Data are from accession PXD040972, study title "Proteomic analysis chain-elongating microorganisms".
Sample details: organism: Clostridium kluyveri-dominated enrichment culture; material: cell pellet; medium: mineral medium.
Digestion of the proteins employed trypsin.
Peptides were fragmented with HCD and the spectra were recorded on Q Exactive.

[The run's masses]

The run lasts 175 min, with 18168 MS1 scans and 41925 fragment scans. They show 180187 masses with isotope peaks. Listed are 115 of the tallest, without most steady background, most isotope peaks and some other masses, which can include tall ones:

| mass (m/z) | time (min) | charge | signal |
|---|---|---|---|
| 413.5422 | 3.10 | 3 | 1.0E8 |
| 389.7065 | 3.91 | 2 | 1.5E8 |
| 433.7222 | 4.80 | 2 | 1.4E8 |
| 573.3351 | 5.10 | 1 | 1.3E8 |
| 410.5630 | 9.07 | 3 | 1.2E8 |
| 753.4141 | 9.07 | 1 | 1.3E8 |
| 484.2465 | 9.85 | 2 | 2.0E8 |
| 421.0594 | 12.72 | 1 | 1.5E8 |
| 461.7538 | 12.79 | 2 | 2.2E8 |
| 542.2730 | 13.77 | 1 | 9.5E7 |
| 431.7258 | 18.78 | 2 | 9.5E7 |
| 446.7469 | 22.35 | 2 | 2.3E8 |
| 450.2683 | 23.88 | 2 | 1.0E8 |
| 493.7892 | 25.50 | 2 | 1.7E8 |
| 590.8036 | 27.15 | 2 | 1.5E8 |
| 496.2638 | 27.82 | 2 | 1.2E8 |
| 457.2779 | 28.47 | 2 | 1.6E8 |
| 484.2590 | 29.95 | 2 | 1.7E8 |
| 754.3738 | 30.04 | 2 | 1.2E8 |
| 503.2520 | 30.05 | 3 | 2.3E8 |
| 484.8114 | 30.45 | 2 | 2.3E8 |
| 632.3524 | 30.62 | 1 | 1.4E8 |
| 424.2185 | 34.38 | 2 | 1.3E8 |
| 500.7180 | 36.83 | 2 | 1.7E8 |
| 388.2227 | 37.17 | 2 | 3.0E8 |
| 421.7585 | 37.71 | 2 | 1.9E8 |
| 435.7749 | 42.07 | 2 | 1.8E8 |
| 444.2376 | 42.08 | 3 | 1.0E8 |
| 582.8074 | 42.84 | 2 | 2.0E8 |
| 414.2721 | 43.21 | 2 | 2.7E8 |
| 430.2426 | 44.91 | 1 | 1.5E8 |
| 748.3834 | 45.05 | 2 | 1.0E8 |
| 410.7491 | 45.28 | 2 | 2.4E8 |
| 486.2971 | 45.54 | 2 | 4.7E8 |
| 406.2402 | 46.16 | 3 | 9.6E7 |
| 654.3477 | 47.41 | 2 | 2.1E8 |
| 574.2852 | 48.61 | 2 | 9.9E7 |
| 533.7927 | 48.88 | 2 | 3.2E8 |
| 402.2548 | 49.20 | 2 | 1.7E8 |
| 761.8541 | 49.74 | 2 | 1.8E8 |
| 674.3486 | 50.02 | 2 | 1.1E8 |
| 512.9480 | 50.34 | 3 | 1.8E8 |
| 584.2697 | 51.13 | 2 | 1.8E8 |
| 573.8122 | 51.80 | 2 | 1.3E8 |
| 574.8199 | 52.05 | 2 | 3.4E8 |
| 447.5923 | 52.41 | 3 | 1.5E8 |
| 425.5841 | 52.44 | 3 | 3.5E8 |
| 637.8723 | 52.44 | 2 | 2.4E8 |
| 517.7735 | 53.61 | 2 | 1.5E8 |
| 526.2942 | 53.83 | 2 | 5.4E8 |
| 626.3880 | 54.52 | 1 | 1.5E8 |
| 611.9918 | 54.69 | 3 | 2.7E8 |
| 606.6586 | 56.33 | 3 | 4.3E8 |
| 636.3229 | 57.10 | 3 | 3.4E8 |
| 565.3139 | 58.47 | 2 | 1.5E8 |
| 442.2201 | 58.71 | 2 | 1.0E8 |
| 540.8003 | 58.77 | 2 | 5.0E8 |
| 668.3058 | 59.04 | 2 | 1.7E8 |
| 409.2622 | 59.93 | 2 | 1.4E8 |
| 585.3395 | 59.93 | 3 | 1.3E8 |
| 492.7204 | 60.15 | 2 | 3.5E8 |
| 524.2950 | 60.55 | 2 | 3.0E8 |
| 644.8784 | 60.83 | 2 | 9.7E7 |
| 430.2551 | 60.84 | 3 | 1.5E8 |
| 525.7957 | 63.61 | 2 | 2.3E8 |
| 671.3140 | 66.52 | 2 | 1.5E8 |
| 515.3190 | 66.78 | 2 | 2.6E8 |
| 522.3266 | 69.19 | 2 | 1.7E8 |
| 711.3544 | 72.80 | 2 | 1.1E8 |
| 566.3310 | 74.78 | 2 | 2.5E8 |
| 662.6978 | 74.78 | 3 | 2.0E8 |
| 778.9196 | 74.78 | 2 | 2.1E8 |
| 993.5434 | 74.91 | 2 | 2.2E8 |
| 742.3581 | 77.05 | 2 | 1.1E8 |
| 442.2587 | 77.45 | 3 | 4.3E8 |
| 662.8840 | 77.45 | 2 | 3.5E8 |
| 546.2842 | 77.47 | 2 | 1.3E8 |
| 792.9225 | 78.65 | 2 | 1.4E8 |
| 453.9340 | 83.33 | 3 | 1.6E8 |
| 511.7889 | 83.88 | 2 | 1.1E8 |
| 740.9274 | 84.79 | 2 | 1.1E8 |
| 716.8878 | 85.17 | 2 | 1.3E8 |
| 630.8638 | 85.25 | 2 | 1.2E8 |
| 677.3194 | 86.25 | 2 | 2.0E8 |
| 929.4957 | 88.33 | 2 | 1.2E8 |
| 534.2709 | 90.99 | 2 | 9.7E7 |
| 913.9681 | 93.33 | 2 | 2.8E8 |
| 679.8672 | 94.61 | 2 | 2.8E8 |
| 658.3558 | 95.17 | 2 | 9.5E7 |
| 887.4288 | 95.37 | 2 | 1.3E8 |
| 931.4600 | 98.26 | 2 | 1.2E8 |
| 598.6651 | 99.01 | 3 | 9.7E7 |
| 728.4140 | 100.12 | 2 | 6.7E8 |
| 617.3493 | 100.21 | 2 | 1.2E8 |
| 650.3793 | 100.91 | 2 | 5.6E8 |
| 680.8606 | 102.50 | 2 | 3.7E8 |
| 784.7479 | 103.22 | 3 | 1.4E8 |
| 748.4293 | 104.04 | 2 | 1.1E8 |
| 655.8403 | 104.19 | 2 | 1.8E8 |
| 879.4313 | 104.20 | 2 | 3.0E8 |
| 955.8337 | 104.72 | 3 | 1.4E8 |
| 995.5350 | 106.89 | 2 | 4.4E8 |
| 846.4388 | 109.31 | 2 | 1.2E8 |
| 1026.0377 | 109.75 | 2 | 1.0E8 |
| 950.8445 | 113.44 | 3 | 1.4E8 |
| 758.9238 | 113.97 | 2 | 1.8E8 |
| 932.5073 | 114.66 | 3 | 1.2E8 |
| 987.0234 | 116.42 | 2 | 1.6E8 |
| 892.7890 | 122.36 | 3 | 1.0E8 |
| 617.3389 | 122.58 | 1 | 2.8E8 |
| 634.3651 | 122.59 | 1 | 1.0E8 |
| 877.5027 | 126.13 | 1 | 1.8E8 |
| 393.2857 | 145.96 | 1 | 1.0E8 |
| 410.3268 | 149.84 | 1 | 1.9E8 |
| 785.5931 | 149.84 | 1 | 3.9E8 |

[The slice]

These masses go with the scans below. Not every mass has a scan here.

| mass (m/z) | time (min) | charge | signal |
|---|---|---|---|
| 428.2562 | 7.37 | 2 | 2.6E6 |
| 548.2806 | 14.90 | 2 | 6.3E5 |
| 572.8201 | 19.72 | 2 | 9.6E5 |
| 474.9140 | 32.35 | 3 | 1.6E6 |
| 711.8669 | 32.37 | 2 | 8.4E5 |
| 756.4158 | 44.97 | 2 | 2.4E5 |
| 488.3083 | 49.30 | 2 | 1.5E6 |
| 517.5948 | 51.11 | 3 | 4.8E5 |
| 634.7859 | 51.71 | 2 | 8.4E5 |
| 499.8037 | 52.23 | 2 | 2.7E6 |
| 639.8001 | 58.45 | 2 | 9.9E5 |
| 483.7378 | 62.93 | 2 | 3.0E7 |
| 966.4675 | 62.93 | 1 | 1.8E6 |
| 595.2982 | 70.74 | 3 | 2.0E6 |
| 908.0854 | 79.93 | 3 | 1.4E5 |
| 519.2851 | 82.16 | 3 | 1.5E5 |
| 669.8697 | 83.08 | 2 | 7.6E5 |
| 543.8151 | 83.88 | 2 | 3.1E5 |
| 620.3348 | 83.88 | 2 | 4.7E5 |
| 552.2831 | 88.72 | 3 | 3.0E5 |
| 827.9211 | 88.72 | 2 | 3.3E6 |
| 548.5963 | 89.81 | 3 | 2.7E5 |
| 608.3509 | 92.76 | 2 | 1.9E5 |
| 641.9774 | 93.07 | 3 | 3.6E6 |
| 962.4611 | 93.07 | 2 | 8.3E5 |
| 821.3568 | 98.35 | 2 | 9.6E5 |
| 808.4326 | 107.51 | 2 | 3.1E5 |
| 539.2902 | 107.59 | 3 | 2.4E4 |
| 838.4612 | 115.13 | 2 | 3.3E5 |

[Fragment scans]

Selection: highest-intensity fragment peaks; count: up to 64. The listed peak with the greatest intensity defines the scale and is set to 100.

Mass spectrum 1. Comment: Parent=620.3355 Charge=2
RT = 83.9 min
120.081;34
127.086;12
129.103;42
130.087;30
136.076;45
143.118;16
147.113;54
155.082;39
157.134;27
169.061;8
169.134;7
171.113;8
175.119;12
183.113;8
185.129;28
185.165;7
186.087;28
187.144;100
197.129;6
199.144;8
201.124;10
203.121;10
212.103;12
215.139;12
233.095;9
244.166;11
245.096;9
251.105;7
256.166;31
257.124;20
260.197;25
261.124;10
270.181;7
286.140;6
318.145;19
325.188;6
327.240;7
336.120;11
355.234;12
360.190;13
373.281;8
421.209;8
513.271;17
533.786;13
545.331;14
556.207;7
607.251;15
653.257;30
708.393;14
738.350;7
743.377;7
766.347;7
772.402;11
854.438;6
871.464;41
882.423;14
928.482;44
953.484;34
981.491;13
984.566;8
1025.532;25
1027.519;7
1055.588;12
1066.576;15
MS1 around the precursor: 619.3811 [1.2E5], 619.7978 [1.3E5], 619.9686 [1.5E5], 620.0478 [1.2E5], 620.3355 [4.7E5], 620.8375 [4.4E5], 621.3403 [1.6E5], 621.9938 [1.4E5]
Top candidate: TLPGYYGDIIK
Probability: 0.99
Annotated peaks: y1 at 147.11, y2 at 260.20, y3 at 373.28, y5 at 545.33, y6 at 708.39, y7 at 871.46, y8 at 928.48, y9 at 1025.53, y9++ at 513.27, b2 at 215.14, y1-H2O at 129.10, y1-NH3 at 130.09, y7-NH3 at 854.44, b2-H2O at 197.13, a2 at 187.14, internal GDI at 286.14, internal PGY at 318.15, internal YGD at 336.12, internal PGYYGD at 653.26, imm Y at 136.08

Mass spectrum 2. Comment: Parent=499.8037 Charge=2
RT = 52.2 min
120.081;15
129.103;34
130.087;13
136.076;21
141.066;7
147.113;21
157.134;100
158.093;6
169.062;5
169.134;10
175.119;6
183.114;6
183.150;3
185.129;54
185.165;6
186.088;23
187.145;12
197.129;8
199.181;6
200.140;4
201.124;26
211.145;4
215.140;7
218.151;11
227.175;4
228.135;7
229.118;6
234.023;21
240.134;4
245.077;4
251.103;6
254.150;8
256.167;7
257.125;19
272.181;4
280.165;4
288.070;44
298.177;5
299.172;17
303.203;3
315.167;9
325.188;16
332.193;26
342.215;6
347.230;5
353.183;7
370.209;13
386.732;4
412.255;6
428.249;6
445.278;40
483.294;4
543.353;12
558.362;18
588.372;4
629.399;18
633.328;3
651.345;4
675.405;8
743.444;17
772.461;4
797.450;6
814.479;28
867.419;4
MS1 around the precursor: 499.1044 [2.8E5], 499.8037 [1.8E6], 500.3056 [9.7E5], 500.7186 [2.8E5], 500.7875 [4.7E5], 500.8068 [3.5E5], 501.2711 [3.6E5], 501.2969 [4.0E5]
Top candidate: ALANAILNAK
Probability: 0.99
Annotated peaks: y1 at 147.11, y2 at 218.15, y3 at 332.19, y4 at 445.28, y5 at 558.36, y6 at 629.40, y7 at 743.44, y8 at 814.48, b2 at 185.13, b3 at 256.17, b4 at 370.21, y1-H2O at 129.10, y1-NH3 at 130.09, y2-H2O at 200.14, y2-NH3 at 201.12, y3-NH3 at 315.17, y4-NH3 at 428.25, y8-NH3 at 797.45, b4-NH3 at 353.18, a2 at 157.13, a4 at 342.22, internal AN-CO at 158.09, internal AN at 186.09, internal IL-CO at 199.18, internal IL at 227.18, internal LN at 228.14, internal ANA at 257.13, internal LAN at 299.17, internal NAIL at 412.26

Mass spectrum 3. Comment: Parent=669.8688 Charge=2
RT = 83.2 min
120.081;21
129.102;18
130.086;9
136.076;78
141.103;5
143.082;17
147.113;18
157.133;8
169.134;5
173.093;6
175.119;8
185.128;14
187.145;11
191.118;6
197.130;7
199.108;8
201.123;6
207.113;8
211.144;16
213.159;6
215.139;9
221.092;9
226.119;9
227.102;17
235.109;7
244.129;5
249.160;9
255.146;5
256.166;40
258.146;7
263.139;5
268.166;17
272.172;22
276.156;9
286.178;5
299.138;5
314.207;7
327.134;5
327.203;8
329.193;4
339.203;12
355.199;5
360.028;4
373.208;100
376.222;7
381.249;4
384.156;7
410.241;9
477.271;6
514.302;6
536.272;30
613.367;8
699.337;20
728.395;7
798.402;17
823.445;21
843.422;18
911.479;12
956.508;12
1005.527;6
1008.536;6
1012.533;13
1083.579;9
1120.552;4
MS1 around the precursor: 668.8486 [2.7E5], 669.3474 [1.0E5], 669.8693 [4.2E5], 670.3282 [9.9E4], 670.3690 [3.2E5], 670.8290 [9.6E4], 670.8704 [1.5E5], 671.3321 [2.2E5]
Top candidate: AALATLVYYPEK
Probability: 0.99
Annotated peaks: y1 at 147.11, y2 at 276.16, y3 at 373.21, y4 at 536.27, y5 at 699.34, y6 at 798.40, y7 at 911.48, y8 at 1012.53, y9 at 1083.58, b2 at 143.08, b3 at 256.17, b4 at 327.20, y1-H2O at 129.10, y1-NH3 at 130.09, y2-H2O at 258.15, y3-H2O at 355.20, b5-H2O at 410.24, internal AL-CO at 157.13, internal AT at 173.09, internal AL at 185.13, internal TL-CO at 187.15, internal TL-H2O at 197.13, internal PE-CO at 199.11, internal LV at 213.16, internal TL at 215.14, internal PE at 227.10, internal VY at 263.14, internal LAT-H2O at 268.17, internal LAT at 286.18, internal YY-CO at 299.14, internal TLV at 314.21, internal YY at 327.13, internal LVY at 376.22, internal TLVY at 477.27, imm Y at 136.08

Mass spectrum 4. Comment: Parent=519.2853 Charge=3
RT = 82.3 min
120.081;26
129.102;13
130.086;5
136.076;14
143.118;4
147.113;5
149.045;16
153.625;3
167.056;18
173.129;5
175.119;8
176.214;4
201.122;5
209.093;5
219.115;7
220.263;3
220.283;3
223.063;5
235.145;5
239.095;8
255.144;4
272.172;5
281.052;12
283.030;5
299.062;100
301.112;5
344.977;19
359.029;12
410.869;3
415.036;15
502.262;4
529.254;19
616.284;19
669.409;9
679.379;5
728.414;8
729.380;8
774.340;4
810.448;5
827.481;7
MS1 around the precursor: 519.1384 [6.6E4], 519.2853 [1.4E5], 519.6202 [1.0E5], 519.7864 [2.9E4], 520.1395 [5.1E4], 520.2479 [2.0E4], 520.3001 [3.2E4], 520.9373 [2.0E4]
Top candidate: KGPAFLNVLSPC(+57.02)PR
Probability: 0.90
Annotated peaks: y1 at 175.12, y2 at 272.17, y4 at 529.25, y5 at 616.28, y6 at 729.38, b7 at 728.41, b8 at 827.48, y2-NH3 at 255.14, b8-NH3 at 810.45, imm F at 120.08

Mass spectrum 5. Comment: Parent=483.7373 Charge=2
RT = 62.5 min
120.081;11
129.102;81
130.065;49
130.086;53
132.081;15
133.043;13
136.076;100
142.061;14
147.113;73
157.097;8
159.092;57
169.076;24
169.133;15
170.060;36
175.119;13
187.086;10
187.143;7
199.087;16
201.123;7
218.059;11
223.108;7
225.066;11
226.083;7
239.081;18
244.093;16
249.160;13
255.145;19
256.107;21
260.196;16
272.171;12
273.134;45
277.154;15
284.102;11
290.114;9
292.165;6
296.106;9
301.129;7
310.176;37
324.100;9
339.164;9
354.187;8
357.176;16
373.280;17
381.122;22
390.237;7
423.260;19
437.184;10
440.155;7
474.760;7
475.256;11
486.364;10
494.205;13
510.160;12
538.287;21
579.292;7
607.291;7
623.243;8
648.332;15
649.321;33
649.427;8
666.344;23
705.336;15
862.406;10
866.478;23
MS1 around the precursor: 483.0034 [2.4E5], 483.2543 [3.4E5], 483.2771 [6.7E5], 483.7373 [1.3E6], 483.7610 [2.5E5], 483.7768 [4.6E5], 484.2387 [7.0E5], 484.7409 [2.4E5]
Top candidate: NWQDLYK
Probability: 0.99
Annotated peaks: y1 at 147.11, y2 at 310.18, y3 at 423.26, y4 at 538.29, y5 at 666.34, b2 at 301.13, y1-H2O at 129.10, y1-NH3 at 130.09, y2-H2O at 292.17, y5-H2O at 648.33, y5-NH3 at 649.32, b2-NH3 at 284.10, a2 at 273.13, internal QDL at 357.18, imm Y at 136.08, imm W at 159.09

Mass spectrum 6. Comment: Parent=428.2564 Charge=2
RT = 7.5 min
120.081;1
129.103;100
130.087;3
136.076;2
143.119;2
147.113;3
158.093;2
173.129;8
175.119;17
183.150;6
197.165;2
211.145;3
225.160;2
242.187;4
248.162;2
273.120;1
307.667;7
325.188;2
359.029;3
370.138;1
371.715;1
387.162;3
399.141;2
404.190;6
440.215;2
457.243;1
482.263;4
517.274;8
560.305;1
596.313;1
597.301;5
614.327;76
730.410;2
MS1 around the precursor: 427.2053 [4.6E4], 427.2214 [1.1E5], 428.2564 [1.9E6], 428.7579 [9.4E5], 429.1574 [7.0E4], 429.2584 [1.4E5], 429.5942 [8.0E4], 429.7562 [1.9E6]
Top candidate: LKPLNDR
Probability: 0.95
Annotated peaks: y1 at 175.12, y3 at 404.19, y4 at 517.27, y5 at 614.33, y5++ at 307.67, y6++ at 371.72, b2 at 242.19, y1-NH3 at 158.09, y2-NH3 at 273.12, y3-NH3 at 387.16, y5-H2O at 596.31, y5-NH3 at 597.30, b2-NH3 at 225.16, internal PL-CO at 183.15, internal PL at 211.15, internal PLN at 325.19, internal PLND at 440.22

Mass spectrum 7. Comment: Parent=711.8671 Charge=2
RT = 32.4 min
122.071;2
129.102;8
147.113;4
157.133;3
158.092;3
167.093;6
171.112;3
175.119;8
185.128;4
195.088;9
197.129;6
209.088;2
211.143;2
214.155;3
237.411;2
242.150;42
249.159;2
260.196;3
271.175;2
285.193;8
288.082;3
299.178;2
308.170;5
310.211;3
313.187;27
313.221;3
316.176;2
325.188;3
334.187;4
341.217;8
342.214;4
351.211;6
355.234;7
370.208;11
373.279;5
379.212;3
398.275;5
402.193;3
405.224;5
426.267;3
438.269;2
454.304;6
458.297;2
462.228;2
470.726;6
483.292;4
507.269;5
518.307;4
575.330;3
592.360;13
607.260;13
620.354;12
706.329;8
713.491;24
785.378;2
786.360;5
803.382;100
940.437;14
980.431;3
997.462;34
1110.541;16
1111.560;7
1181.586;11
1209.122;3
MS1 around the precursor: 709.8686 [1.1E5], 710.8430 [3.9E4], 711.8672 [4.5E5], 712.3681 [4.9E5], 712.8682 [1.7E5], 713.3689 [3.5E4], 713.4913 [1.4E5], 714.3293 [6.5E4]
Top candidate: GAIALGHPVGC(+57.02)SGAR
Probability: 0.99
Annotated peaks: y1 at 175.12, y6 at 607.26, y7 at 706.33, y8 at 803.38, y8++ at 402.19, y9 at 940.44, y9++ at 470.73, y10 at 997.46, y11 at 1110.54, y12 at 1181.59, b3 at 242.15, b4 at 313.19, b5 at 426.27, b6 at 483.29, b7 at 620.35, y1-NH3 at 158.09, y8-H2O at 785.38, y8-NH3 at 786.36, y10-NH3 at 980.43, a3 at 214.16, a4 at 285.19, a5 at 398.28, a7 at 592.36, internal AI-CO at 157.13, internal GH-CO at 167.09, internal LG at 171.11, internal AI at 185.13, internal GH at 195.09, internal PV at 197.13, internal LGH at 308.17, internal HPV at 334.19, internal IALG at 355.23, internal LGHP at 405.22

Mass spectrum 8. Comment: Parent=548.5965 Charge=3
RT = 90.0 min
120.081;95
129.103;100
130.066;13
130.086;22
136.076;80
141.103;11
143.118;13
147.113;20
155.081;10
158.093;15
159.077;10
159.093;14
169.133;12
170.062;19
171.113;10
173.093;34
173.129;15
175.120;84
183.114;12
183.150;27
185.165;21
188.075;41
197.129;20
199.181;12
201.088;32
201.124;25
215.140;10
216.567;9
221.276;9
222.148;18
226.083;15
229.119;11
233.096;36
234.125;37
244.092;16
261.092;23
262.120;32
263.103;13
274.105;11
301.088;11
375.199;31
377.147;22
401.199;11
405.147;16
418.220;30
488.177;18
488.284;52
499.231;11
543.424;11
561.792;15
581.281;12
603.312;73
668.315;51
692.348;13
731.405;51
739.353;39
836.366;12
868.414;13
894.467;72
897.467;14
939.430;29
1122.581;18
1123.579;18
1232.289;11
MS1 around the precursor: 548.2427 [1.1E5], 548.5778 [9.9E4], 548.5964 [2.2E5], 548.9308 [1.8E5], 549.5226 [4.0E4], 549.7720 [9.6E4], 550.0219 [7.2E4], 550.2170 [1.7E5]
Top candidate: MENFDIYKDIAER
Probability: 0.99
Annotated peaks: y1 at 175.12, y3 at 375.20, y4 at 488.28, y5 at 603.31, y6 at 731.41, y7 at 894.47, y9 at 1122.58, y9++ at 561.79, y11++ at 692.35, b2 at 261.09, y1-NH3 at 158.09, a2 at 233.10, internal NFD at 377.15, imm F at 120.08, imm Y at 136.08, y9 13C at 1123.58

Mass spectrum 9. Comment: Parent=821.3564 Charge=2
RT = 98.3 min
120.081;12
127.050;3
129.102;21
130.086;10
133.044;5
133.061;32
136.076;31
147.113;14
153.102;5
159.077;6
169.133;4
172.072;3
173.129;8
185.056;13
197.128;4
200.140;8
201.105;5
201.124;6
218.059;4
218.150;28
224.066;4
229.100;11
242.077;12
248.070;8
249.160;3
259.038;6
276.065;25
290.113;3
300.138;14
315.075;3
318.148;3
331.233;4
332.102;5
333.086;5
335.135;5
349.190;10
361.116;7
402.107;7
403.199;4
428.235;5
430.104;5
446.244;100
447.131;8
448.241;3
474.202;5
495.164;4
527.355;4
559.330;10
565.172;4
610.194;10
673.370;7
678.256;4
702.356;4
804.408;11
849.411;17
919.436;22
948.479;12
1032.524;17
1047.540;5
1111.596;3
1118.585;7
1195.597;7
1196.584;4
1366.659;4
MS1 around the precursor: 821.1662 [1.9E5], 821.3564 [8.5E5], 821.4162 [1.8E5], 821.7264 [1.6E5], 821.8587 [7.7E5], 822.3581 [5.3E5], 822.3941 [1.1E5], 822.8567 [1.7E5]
Top candidate: DC(+57.02)GNYLDMNLPMAK
Probability: 0.99
Annotated peaks: y1 at 147.11, y2 at 218.15, y3 at 349.19, y4 at 446.24, y5 at 559.33, y6 at 673.37, y7 at 804.41, y8 at 919.44, y9 at 1032.52, y10 at 1195.60, y12 at 1366.66, b2 at 276.07, b3 at 333.09, b4 at 447.13, b5 at 610.19, y1-H2O at 129.10, y1-NH3 at 130.09, y2-H2O at 200.14, y2-NH3 at 201.12, y4-H2O at 428.24, b3-H2O at 315.08, b4-NH3 at 430.10, a2 at 248.07, internal GN at 172.07, internal PM-CO at 201.11, internal C(+57.02)G at 218.06, internal PM at 229.10, internal PMA at 300.14, internal C(+57.02)GN at 332.10, internal GNY at 335.14, internal DMN at 361.12, internal LDMN at 474.20, internal C(+57.02)GNY at 495.16, imm C(cam) at 133.04, imm Y at 136.08

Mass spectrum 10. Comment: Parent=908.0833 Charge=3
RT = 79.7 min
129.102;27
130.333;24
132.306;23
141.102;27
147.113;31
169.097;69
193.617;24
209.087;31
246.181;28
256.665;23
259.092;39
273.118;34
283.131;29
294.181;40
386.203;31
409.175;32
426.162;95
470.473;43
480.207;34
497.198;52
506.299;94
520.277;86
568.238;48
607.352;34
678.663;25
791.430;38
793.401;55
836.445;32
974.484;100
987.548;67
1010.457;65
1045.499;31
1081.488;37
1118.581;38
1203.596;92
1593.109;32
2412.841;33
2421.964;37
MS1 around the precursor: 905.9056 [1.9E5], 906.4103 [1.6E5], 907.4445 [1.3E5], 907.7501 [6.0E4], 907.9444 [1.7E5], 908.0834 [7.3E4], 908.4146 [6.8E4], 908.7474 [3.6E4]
Top candidate: GSQLQQPLHEFSGAC(+57.02)AGC(+57.02)GETPYVK as its M+1 isotope
Probability: 0.85
Annotated peaks: y1 at 147.11, y2 at 246.18, y4 at 506.30, y5 at 607.35, y7 at 793.40, y9 at 1010.46, y10 at 1081.49, b3 at 273.12, b4 at 386.20, y1-H2O at 129.10

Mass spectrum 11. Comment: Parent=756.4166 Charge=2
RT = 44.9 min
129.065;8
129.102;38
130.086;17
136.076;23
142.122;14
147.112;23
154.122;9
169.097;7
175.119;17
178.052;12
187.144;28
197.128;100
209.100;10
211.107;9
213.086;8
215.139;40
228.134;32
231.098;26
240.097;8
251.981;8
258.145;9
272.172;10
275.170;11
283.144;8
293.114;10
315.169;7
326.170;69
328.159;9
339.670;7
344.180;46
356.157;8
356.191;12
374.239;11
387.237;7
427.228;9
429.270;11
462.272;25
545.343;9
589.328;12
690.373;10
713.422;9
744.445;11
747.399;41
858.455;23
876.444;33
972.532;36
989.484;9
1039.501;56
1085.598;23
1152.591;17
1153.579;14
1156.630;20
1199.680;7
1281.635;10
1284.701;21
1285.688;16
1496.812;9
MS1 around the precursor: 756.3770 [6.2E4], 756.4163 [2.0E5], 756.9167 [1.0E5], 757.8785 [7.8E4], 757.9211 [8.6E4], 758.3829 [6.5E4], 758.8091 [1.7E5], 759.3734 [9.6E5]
Top candidate: VQQAINNAQSIAVR
Probability: 0.95
Annotated peaks: y1 at 175.12, y5 at 545.34, y7 at 744.45, y9 at 972.53, y10 at 1085.60, y11 at 1156.63, y12 at 1284.70, b2 at 228.13, b3 at 356.19, b4 at 427.23, b2-NH3 at 211.11, parent-H2O++ at 747.40, internal QQA at 328.16

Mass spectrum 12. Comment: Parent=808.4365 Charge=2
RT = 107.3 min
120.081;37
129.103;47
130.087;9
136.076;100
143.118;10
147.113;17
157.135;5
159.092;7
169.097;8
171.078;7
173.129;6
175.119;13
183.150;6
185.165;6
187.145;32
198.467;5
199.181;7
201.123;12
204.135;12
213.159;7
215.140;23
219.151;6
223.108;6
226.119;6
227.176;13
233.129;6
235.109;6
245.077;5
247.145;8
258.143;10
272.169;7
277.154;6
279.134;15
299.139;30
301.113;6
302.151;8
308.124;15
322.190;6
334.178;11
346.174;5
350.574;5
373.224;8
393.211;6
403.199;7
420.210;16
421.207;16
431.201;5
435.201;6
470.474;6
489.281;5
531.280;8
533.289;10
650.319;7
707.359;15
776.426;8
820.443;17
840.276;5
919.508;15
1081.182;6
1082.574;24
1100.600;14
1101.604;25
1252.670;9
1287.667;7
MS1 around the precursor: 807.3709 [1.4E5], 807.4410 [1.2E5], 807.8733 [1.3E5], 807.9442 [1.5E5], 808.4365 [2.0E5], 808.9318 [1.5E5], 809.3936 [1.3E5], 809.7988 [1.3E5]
Top candidate: LSYGLYVISSISEGK
Probability: 0.90
Annotated peaks: y1 at 147.11, y2 at 204.14, y4 at 420.21, y5 at 533.29, y7 at 707.36, y8 at 820.44, y9 at 919.51, y10 at 1082.57, y12 at 1252.67, b2 at 201.12, b4 at 421.21, y1-H2O at 129.10, y1-NH3 at 130.09, b3-H2O at 346.17, b4-H2O at 403.20, a2 at 173.13, a4 at 393.21, internal SYG at 308.12, internal YGL at 334.18, imm Y at 136.08

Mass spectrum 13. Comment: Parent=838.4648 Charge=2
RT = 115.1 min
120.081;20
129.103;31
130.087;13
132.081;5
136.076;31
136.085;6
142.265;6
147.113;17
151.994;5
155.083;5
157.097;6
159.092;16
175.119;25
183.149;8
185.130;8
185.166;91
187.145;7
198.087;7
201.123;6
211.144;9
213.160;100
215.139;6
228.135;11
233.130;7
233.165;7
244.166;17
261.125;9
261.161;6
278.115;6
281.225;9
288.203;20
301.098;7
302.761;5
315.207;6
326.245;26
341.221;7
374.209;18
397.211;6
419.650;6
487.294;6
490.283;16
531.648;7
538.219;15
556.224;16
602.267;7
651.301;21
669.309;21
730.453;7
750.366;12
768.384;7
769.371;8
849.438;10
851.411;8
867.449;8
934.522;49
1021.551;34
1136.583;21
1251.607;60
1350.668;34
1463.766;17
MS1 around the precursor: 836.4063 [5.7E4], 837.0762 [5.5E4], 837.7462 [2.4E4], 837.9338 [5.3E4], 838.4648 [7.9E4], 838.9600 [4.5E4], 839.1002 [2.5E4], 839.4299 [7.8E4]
Top candidate: IVIVDDSPFSIAMLR
Probability: 0.90
Annotated peaks: y1 at 175.12, y2 at 288.20, y4 at 490.28, y8 at 934.52, y9 at 1021.55, y10 at 1136.58, y11 at 1251.61, y12 at 1350.67, y13 at 1463.77, b2 at 213.16, b3 at 326.25, a2 at 185.17, internal IA at 185.13, internal SI at 201.12, imm F at 120.08

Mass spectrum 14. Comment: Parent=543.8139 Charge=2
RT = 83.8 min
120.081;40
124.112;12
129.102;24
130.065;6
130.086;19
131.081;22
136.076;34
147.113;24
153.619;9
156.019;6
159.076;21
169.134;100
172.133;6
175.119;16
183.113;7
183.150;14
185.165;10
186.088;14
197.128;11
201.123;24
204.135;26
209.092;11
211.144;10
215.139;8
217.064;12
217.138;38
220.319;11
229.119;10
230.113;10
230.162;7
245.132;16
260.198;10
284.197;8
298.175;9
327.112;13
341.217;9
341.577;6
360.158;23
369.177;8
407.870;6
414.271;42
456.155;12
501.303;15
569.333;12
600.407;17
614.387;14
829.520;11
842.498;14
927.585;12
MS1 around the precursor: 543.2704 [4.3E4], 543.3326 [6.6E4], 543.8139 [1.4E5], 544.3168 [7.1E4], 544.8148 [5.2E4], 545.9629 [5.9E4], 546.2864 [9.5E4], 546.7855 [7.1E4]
Top candidate: LMDIISPIGK
Probability: 0.98
Annotated peaks: y1 at 147.11, y2 at 204.14, y4 at 414.27, y5 at 501.30, y6 at 614.39, y8 at 842.50, b2 at 245.13, b3 at 360.16, y1-H2O at 129.10, y1-NH3 at 130.09, a2 at 217.14, internal ISP at 298.18

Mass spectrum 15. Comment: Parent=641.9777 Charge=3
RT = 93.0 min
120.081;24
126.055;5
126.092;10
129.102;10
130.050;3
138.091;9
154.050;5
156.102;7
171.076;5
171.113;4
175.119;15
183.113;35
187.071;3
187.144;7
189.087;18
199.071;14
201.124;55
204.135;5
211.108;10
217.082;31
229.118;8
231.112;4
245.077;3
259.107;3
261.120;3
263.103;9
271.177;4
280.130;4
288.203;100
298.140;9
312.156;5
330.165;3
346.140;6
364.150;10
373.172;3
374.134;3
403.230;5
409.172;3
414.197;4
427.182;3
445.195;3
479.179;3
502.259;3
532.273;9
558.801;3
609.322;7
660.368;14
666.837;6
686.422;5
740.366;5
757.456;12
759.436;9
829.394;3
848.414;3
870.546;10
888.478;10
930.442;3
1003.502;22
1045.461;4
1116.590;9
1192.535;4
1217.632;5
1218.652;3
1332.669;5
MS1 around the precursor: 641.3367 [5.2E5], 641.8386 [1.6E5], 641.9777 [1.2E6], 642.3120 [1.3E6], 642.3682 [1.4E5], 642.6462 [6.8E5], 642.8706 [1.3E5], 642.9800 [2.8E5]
Top candidate: EVSEFDTLDEVKEDIR
Probability: 0.99
Annotated peaks: y1 at 175.12, y2 at 288.20, y3 at 403.23, y4 at 532.27, y5 at 660.37, y6 at 759.44, y7 at 888.48, y8 at 1003.50, y8++ at 502.26, y9 at 1116.59, y9++ at 558.80, y10 at 1217.63, y10++ at 609.32, y11 at 1332.67, y11++ at 666.84, y12++ at 740.37, y14++ at 848.41, b2 at 229.12, b4 at 445.20, y2-NH3 at 271.18, b2-H2O at 211.11, b3-H2O at 298.14, b4-H2O at 427.18, a2 at 201.12, internal SE-CO at 189.09, internal SE-H2O at 199.07, internal SE at 217.08, internal DE at 245.08, internal FD at 263.10, internal DTL-H2O at 312.16, internal DTL at 330.17, internal SEF-H2O at 346.14, internal SEF at 364.15, internal KED at 373.17, internal SEFD at 479.18, imm F at 120.08

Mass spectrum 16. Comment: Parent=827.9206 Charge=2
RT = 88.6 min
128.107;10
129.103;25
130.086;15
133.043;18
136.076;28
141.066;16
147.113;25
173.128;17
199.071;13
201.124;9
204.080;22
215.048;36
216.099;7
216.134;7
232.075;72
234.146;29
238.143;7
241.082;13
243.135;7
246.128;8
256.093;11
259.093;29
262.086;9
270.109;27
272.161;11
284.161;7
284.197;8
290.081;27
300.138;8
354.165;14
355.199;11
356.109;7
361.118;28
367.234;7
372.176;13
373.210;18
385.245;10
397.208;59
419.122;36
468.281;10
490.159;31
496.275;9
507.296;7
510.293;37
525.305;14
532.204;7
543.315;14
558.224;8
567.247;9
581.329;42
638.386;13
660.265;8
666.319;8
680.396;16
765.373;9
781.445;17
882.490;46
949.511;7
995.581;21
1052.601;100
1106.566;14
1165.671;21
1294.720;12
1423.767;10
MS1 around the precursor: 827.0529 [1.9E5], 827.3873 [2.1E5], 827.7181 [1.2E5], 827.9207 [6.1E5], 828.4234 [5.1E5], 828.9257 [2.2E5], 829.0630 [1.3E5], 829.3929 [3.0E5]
Top candidate: AC(+57.02)EELGITTVAIYSK
Probability: 0.99
Annotated peaks: y1 at 147.11, y2 at 234.15, y3 at 397.21, y4 at 510.29, y5 at 581.33, y6 at 680.40, y7 at 781.45, y8 at 882.49, y9 at 995.58, y10 at 1052.60, y11 at 1165.67, y12 at 1294.72, y13 at 1423.77, b2 at 232.08, b3 at 361.12, b4 at 490.16, b6 at 660.27, y1-H2O at 129.10, y1-NH3 at 130.09, y2-H2O at 216.13, a2 at 204.08, internal TV-CO at 173.13, internal TV at 201.12, internal EE-H2O at 241.08, internal EL at 243.14, internal EE at 259.09, internal C(+57.02)E-CO at 262.09, internal GIT at 272.16, internal LGI at 284.20, internal C(+57.02)E at 290.08, internal EEL-H2O at 354.17, internal EEL at 372.18, internal GITT at 373.21, internal LGIT at 385.25, internal C(+57.02)EE at 419.12, internal C(+57.02)EEL at 532.20, imm C(cam) at 133.04, imm Y at 136.08

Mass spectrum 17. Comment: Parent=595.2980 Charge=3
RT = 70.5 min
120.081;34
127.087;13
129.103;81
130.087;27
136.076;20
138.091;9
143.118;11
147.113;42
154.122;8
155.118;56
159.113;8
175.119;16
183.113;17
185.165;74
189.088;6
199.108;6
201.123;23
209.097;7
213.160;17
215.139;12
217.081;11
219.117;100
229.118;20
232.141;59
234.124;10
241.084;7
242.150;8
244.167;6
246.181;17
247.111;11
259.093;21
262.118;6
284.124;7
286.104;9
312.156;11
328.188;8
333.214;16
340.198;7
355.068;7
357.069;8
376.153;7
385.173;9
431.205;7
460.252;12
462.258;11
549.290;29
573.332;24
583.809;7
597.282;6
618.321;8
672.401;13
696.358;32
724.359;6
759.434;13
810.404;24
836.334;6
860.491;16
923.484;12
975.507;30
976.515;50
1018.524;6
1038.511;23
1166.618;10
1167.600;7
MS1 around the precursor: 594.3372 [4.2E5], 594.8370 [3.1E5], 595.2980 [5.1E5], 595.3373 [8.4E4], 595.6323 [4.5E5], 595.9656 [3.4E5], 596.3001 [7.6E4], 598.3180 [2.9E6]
Top candidate: M(+15.99)VEEIKDINFSESVK
Probability: 0.99
Annotated peaks: y1 at 147.11, y2 at 246.18, y3 at 333.21, y4 at 462.26, y5 at 549.29, y6 at 696.36, y7 at 810.40, y8 at 923.48, y9 at 1038.51, y10 at 1166.62, y10++ at 583.81, b2 at 247.11, b3 at 376.15, b7++ at 431.21, y1-H2O at 129.10, y1-NH3 at 130.09, b2-CH4SO at 183.11, b3-CH4SO at 312.16, a2 at 219.12, imm F at 120.08

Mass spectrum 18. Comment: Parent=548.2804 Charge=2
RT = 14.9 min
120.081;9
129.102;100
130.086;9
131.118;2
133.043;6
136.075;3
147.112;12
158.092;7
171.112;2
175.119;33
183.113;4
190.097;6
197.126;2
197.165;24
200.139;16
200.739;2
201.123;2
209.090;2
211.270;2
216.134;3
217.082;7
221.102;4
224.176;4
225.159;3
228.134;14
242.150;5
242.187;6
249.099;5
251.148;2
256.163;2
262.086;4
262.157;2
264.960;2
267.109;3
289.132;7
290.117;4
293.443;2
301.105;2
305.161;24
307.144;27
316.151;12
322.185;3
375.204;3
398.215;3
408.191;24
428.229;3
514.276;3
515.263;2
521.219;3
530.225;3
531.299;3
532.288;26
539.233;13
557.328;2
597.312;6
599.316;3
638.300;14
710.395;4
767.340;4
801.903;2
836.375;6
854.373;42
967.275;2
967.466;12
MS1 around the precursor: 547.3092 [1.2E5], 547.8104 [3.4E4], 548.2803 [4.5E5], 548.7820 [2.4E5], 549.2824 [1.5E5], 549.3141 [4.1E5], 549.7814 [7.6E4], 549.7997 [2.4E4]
Top candidate: KISEVMTC(+57.02)K
Probability: 0.99
Annotated peaks: y1 at 147.11, y2 at 307.14, y3 at 408.19, y4 at 539.23, y5 at 638.30, y6 at 767.34, y7 at 854.37, y8 at 967.47, b2 at 242.19, b5 at 557.33, y1-H2O at 129.10, y1-NH3 at 130.09, y2-H2O at 289.13, y2-NH3 at 290.12, y4-H2O at 521.22, y7-H2O at 836.38, b2-H2O at 224.18, b2-NH3 at 225.16, internal SEV at 316.15, imm C(cam) at 133.04

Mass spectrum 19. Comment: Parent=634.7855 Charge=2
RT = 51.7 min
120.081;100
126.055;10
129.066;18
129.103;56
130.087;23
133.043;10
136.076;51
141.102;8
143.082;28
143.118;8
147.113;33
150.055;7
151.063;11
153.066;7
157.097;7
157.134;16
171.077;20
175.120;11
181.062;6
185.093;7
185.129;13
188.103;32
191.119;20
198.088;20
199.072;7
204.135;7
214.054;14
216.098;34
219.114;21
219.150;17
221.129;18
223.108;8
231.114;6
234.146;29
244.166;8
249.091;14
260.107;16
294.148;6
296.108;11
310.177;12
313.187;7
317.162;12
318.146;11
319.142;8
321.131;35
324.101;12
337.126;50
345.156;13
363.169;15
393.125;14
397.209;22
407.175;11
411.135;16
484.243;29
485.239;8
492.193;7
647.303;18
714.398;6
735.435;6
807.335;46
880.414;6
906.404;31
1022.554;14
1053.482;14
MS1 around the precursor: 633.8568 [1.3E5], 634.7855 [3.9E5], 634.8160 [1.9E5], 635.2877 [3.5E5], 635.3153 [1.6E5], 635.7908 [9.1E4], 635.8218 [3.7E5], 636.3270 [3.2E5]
Top candidate: NTFVC(+57.02)YSYSK
Probability: 0.99
Annotated peaks: y1 at 147.11, y2 at 234.15, y3 at 397.21, y4 at 484.24, y5 at 647.30, y6 at 807.34, y7 at 906.40, y8 at 1053.48, b2 at 216.10, b3 at 363.17, y1-H2O at 129.10, y1-NH3 at 130.09, b2-H2O at 198.09, b2-NH3 at 199.07, b3-H2O at 345.16, a2 at 188.10, internal VC(+57.02) at 260.11, internal C(+57.02)Y-CO at 296.11, internal C(+57.02)Y at 324.10, internal C(+57.02)YS-H2O at 393.13, internal FVC(+57.02) at 407.18, internal C(+57.02)YS at 411.14, imm F at 120.08, imm C(cam) at 133.04, imm Y at 136.08

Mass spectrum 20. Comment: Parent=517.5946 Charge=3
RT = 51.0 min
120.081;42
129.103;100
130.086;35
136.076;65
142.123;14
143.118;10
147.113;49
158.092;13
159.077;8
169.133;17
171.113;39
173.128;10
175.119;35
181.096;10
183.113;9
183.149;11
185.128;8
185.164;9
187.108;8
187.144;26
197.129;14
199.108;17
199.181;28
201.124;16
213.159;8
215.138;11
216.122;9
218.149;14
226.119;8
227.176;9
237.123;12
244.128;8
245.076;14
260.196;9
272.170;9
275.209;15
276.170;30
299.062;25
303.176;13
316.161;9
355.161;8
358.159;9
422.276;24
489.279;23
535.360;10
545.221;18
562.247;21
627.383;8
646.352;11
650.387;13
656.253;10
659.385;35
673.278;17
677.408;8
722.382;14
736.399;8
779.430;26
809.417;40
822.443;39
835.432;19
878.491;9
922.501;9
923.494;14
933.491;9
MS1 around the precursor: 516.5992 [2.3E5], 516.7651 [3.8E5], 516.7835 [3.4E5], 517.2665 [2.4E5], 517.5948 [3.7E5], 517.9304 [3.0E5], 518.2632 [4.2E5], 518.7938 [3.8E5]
Top candidate: KDEGDQVEDIFKK
Probability: 0.99
Annotated peaks: y1 at 147.11, y2 at 275.21, y3 at 422.28, y4 at 535.36, y5 at 650.39, y6 at 779.43, y7 at 878.49, b2 at 244.13, b5 at 545.22, b6 at 673.28, y1-H2O at 129.10, y1-NH3 at 130.09, b2-H2O at 226.12, b3-H2O at 355.16, b6-NH3 at 656.25, internal EDI at 358.16, imm F at 120.08

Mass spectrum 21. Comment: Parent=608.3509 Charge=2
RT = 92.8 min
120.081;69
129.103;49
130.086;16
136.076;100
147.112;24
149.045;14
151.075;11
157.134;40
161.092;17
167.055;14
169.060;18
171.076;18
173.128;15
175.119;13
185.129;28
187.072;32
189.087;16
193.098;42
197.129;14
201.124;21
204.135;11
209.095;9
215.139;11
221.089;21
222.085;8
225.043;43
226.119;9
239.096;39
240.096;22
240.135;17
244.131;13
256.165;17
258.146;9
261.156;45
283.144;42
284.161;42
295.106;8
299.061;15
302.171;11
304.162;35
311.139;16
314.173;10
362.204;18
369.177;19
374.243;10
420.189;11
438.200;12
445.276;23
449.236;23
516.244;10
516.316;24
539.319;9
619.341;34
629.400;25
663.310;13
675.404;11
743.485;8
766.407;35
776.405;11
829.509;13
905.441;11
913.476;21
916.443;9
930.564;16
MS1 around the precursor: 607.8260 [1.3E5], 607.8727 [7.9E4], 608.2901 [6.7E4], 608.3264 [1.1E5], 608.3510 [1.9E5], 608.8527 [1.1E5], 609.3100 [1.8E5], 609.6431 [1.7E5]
Top candidate: EGVTSLIAAINK
Probability: 0.99
Annotated peaks: y1 at 147.11, y2 at 261.16, y3 at 374.24, y4 at 445.28, y5 at 516.32, y6 at 629.40, y8 at 829.51, y9 at 930.56, b2 at 187.07, y1-H2O at 129.10, y1-NH3 at 130.09, y2-NH3 at 244.13, b2-H2O at 169.06, b4-H2O at 369.18, a3 at 258.15, internal IAA at 256.17, internal TSL-H2O at 284.16, internal TSL at 302.17

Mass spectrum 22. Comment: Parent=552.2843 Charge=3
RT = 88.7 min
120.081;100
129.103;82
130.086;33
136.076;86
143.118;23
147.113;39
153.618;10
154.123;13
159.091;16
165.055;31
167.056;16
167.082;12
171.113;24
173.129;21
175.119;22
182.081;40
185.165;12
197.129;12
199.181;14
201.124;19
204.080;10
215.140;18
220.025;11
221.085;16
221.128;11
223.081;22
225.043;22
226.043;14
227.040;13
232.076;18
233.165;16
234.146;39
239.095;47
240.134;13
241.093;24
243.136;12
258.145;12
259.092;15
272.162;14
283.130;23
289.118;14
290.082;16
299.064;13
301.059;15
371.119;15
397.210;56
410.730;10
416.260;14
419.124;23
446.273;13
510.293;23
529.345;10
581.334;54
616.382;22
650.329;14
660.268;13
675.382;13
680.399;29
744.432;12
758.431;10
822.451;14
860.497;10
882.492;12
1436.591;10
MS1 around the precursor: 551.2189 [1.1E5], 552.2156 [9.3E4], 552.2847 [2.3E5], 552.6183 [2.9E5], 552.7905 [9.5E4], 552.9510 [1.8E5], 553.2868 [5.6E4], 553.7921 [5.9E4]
Same neutral mass as scan 16, at another charge and at about the same time. The peaks in common include scan 16's b6, y1, y2, y3, y4, y5, y6 and y8.
Top candidate: AC(+57.02)EELGITTVAIYSK
Probability: 0.99
Annotated peaks: y1 at 147.11, y2 at 234.15, y3 at 397.21, y4 at 510.29, y5 at 581.33, y6 at 680.40, y8 at 882.49, b2 at 232.08, b6 at 660.27, y1-H2O at 129.10, y1-NH3 at 130.09, a2 at 204.08, internal GIT at 272.16, internal C(+57.02)EE at 419.12, imm Y at 136.08

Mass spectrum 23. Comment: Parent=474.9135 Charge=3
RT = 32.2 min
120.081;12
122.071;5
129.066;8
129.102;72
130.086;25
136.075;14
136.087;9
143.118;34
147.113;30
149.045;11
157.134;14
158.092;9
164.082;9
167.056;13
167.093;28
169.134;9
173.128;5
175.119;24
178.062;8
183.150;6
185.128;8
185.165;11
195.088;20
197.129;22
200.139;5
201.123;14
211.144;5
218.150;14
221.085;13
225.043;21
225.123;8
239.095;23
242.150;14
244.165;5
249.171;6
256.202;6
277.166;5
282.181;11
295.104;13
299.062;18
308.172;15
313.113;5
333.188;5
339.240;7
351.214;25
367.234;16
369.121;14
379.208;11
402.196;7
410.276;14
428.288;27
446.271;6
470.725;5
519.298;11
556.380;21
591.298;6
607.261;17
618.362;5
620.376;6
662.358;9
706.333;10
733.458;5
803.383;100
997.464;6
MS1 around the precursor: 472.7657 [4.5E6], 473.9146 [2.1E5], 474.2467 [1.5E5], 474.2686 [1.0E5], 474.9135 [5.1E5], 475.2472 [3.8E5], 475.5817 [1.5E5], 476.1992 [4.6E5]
The same neutral mass as scan 7, at another charge and at about the same time. The peaks in common include scan 7's b3, y1, y6, y7, y8, y8++, y9++ and y10.
Top candidate: GAIALGHPVGC(+57.02)SGAR
Probability: 0.99
Annotated peaks: y1 at 175.12, y6 at 607.26, y7 at 706.33, y8 at 803.38, y8++ at 402.20, y9++ at 470.73, y10 at 997.46, y12++ at 591.30, b2 at 129.07, b3 at 242.15, y1-NH3 at 158.09, internal LGH at 308.17, internal ALGH at 379.21

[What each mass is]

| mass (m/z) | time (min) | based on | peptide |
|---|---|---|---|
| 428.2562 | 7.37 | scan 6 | LKPLNDR |
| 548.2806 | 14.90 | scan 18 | KISEVMTC(+57.02)K |
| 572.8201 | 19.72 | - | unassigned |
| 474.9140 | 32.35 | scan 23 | GAIALGHPVGC(+57.02)SGAR |
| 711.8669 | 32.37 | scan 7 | GAIALGHPVGC(+57.02)SGAR |
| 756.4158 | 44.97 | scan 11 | VQQAINNAQSIAVR |
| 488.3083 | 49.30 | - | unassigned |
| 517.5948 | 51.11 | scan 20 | KDEGDQVEDIFKK |
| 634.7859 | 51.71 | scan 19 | NTFVC(+57.02)YSYSK |
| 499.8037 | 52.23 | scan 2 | ALANAILNAK |
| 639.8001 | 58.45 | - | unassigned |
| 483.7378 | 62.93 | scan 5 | NWQDLYK |
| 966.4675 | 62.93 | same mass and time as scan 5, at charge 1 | NWQDLYK |
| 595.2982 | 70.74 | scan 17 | M(+15.99)VEEIKDINFSESVK |
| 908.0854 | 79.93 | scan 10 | GSQLQQPLHEFSGAC(+57.02)AGC(+57.02)GETPYVK as its M+1 isotope |
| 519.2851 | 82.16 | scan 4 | KGPAFLNVLSPC(+57.02)PR |
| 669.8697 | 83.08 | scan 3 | AALATLVYYPEK |
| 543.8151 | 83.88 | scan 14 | LMDIISPIGK |
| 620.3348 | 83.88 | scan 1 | TLPGYYGDIIK |
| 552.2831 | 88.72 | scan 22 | AC(+57.02)EELGITTVAIYSK |
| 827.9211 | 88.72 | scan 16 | AC(+57.02)EELGITTVAIYSK |
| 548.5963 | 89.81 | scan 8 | MENFDIYKDIAER |
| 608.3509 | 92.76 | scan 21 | EGVTSLIAAINK |
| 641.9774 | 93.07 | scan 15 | EVSEFDTLDEVKEDIR |
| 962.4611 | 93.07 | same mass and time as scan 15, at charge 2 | EVSEFDTLDEVKEDIR |
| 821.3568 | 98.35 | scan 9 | DC(+57.02)GNYLDMNLPMAK |
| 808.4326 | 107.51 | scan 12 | LSYGLYVISSISEGK |
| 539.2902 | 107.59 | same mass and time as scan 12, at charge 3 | LSYGLYVISSISEGK |
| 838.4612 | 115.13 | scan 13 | IVIVDDSPFSIAMLR |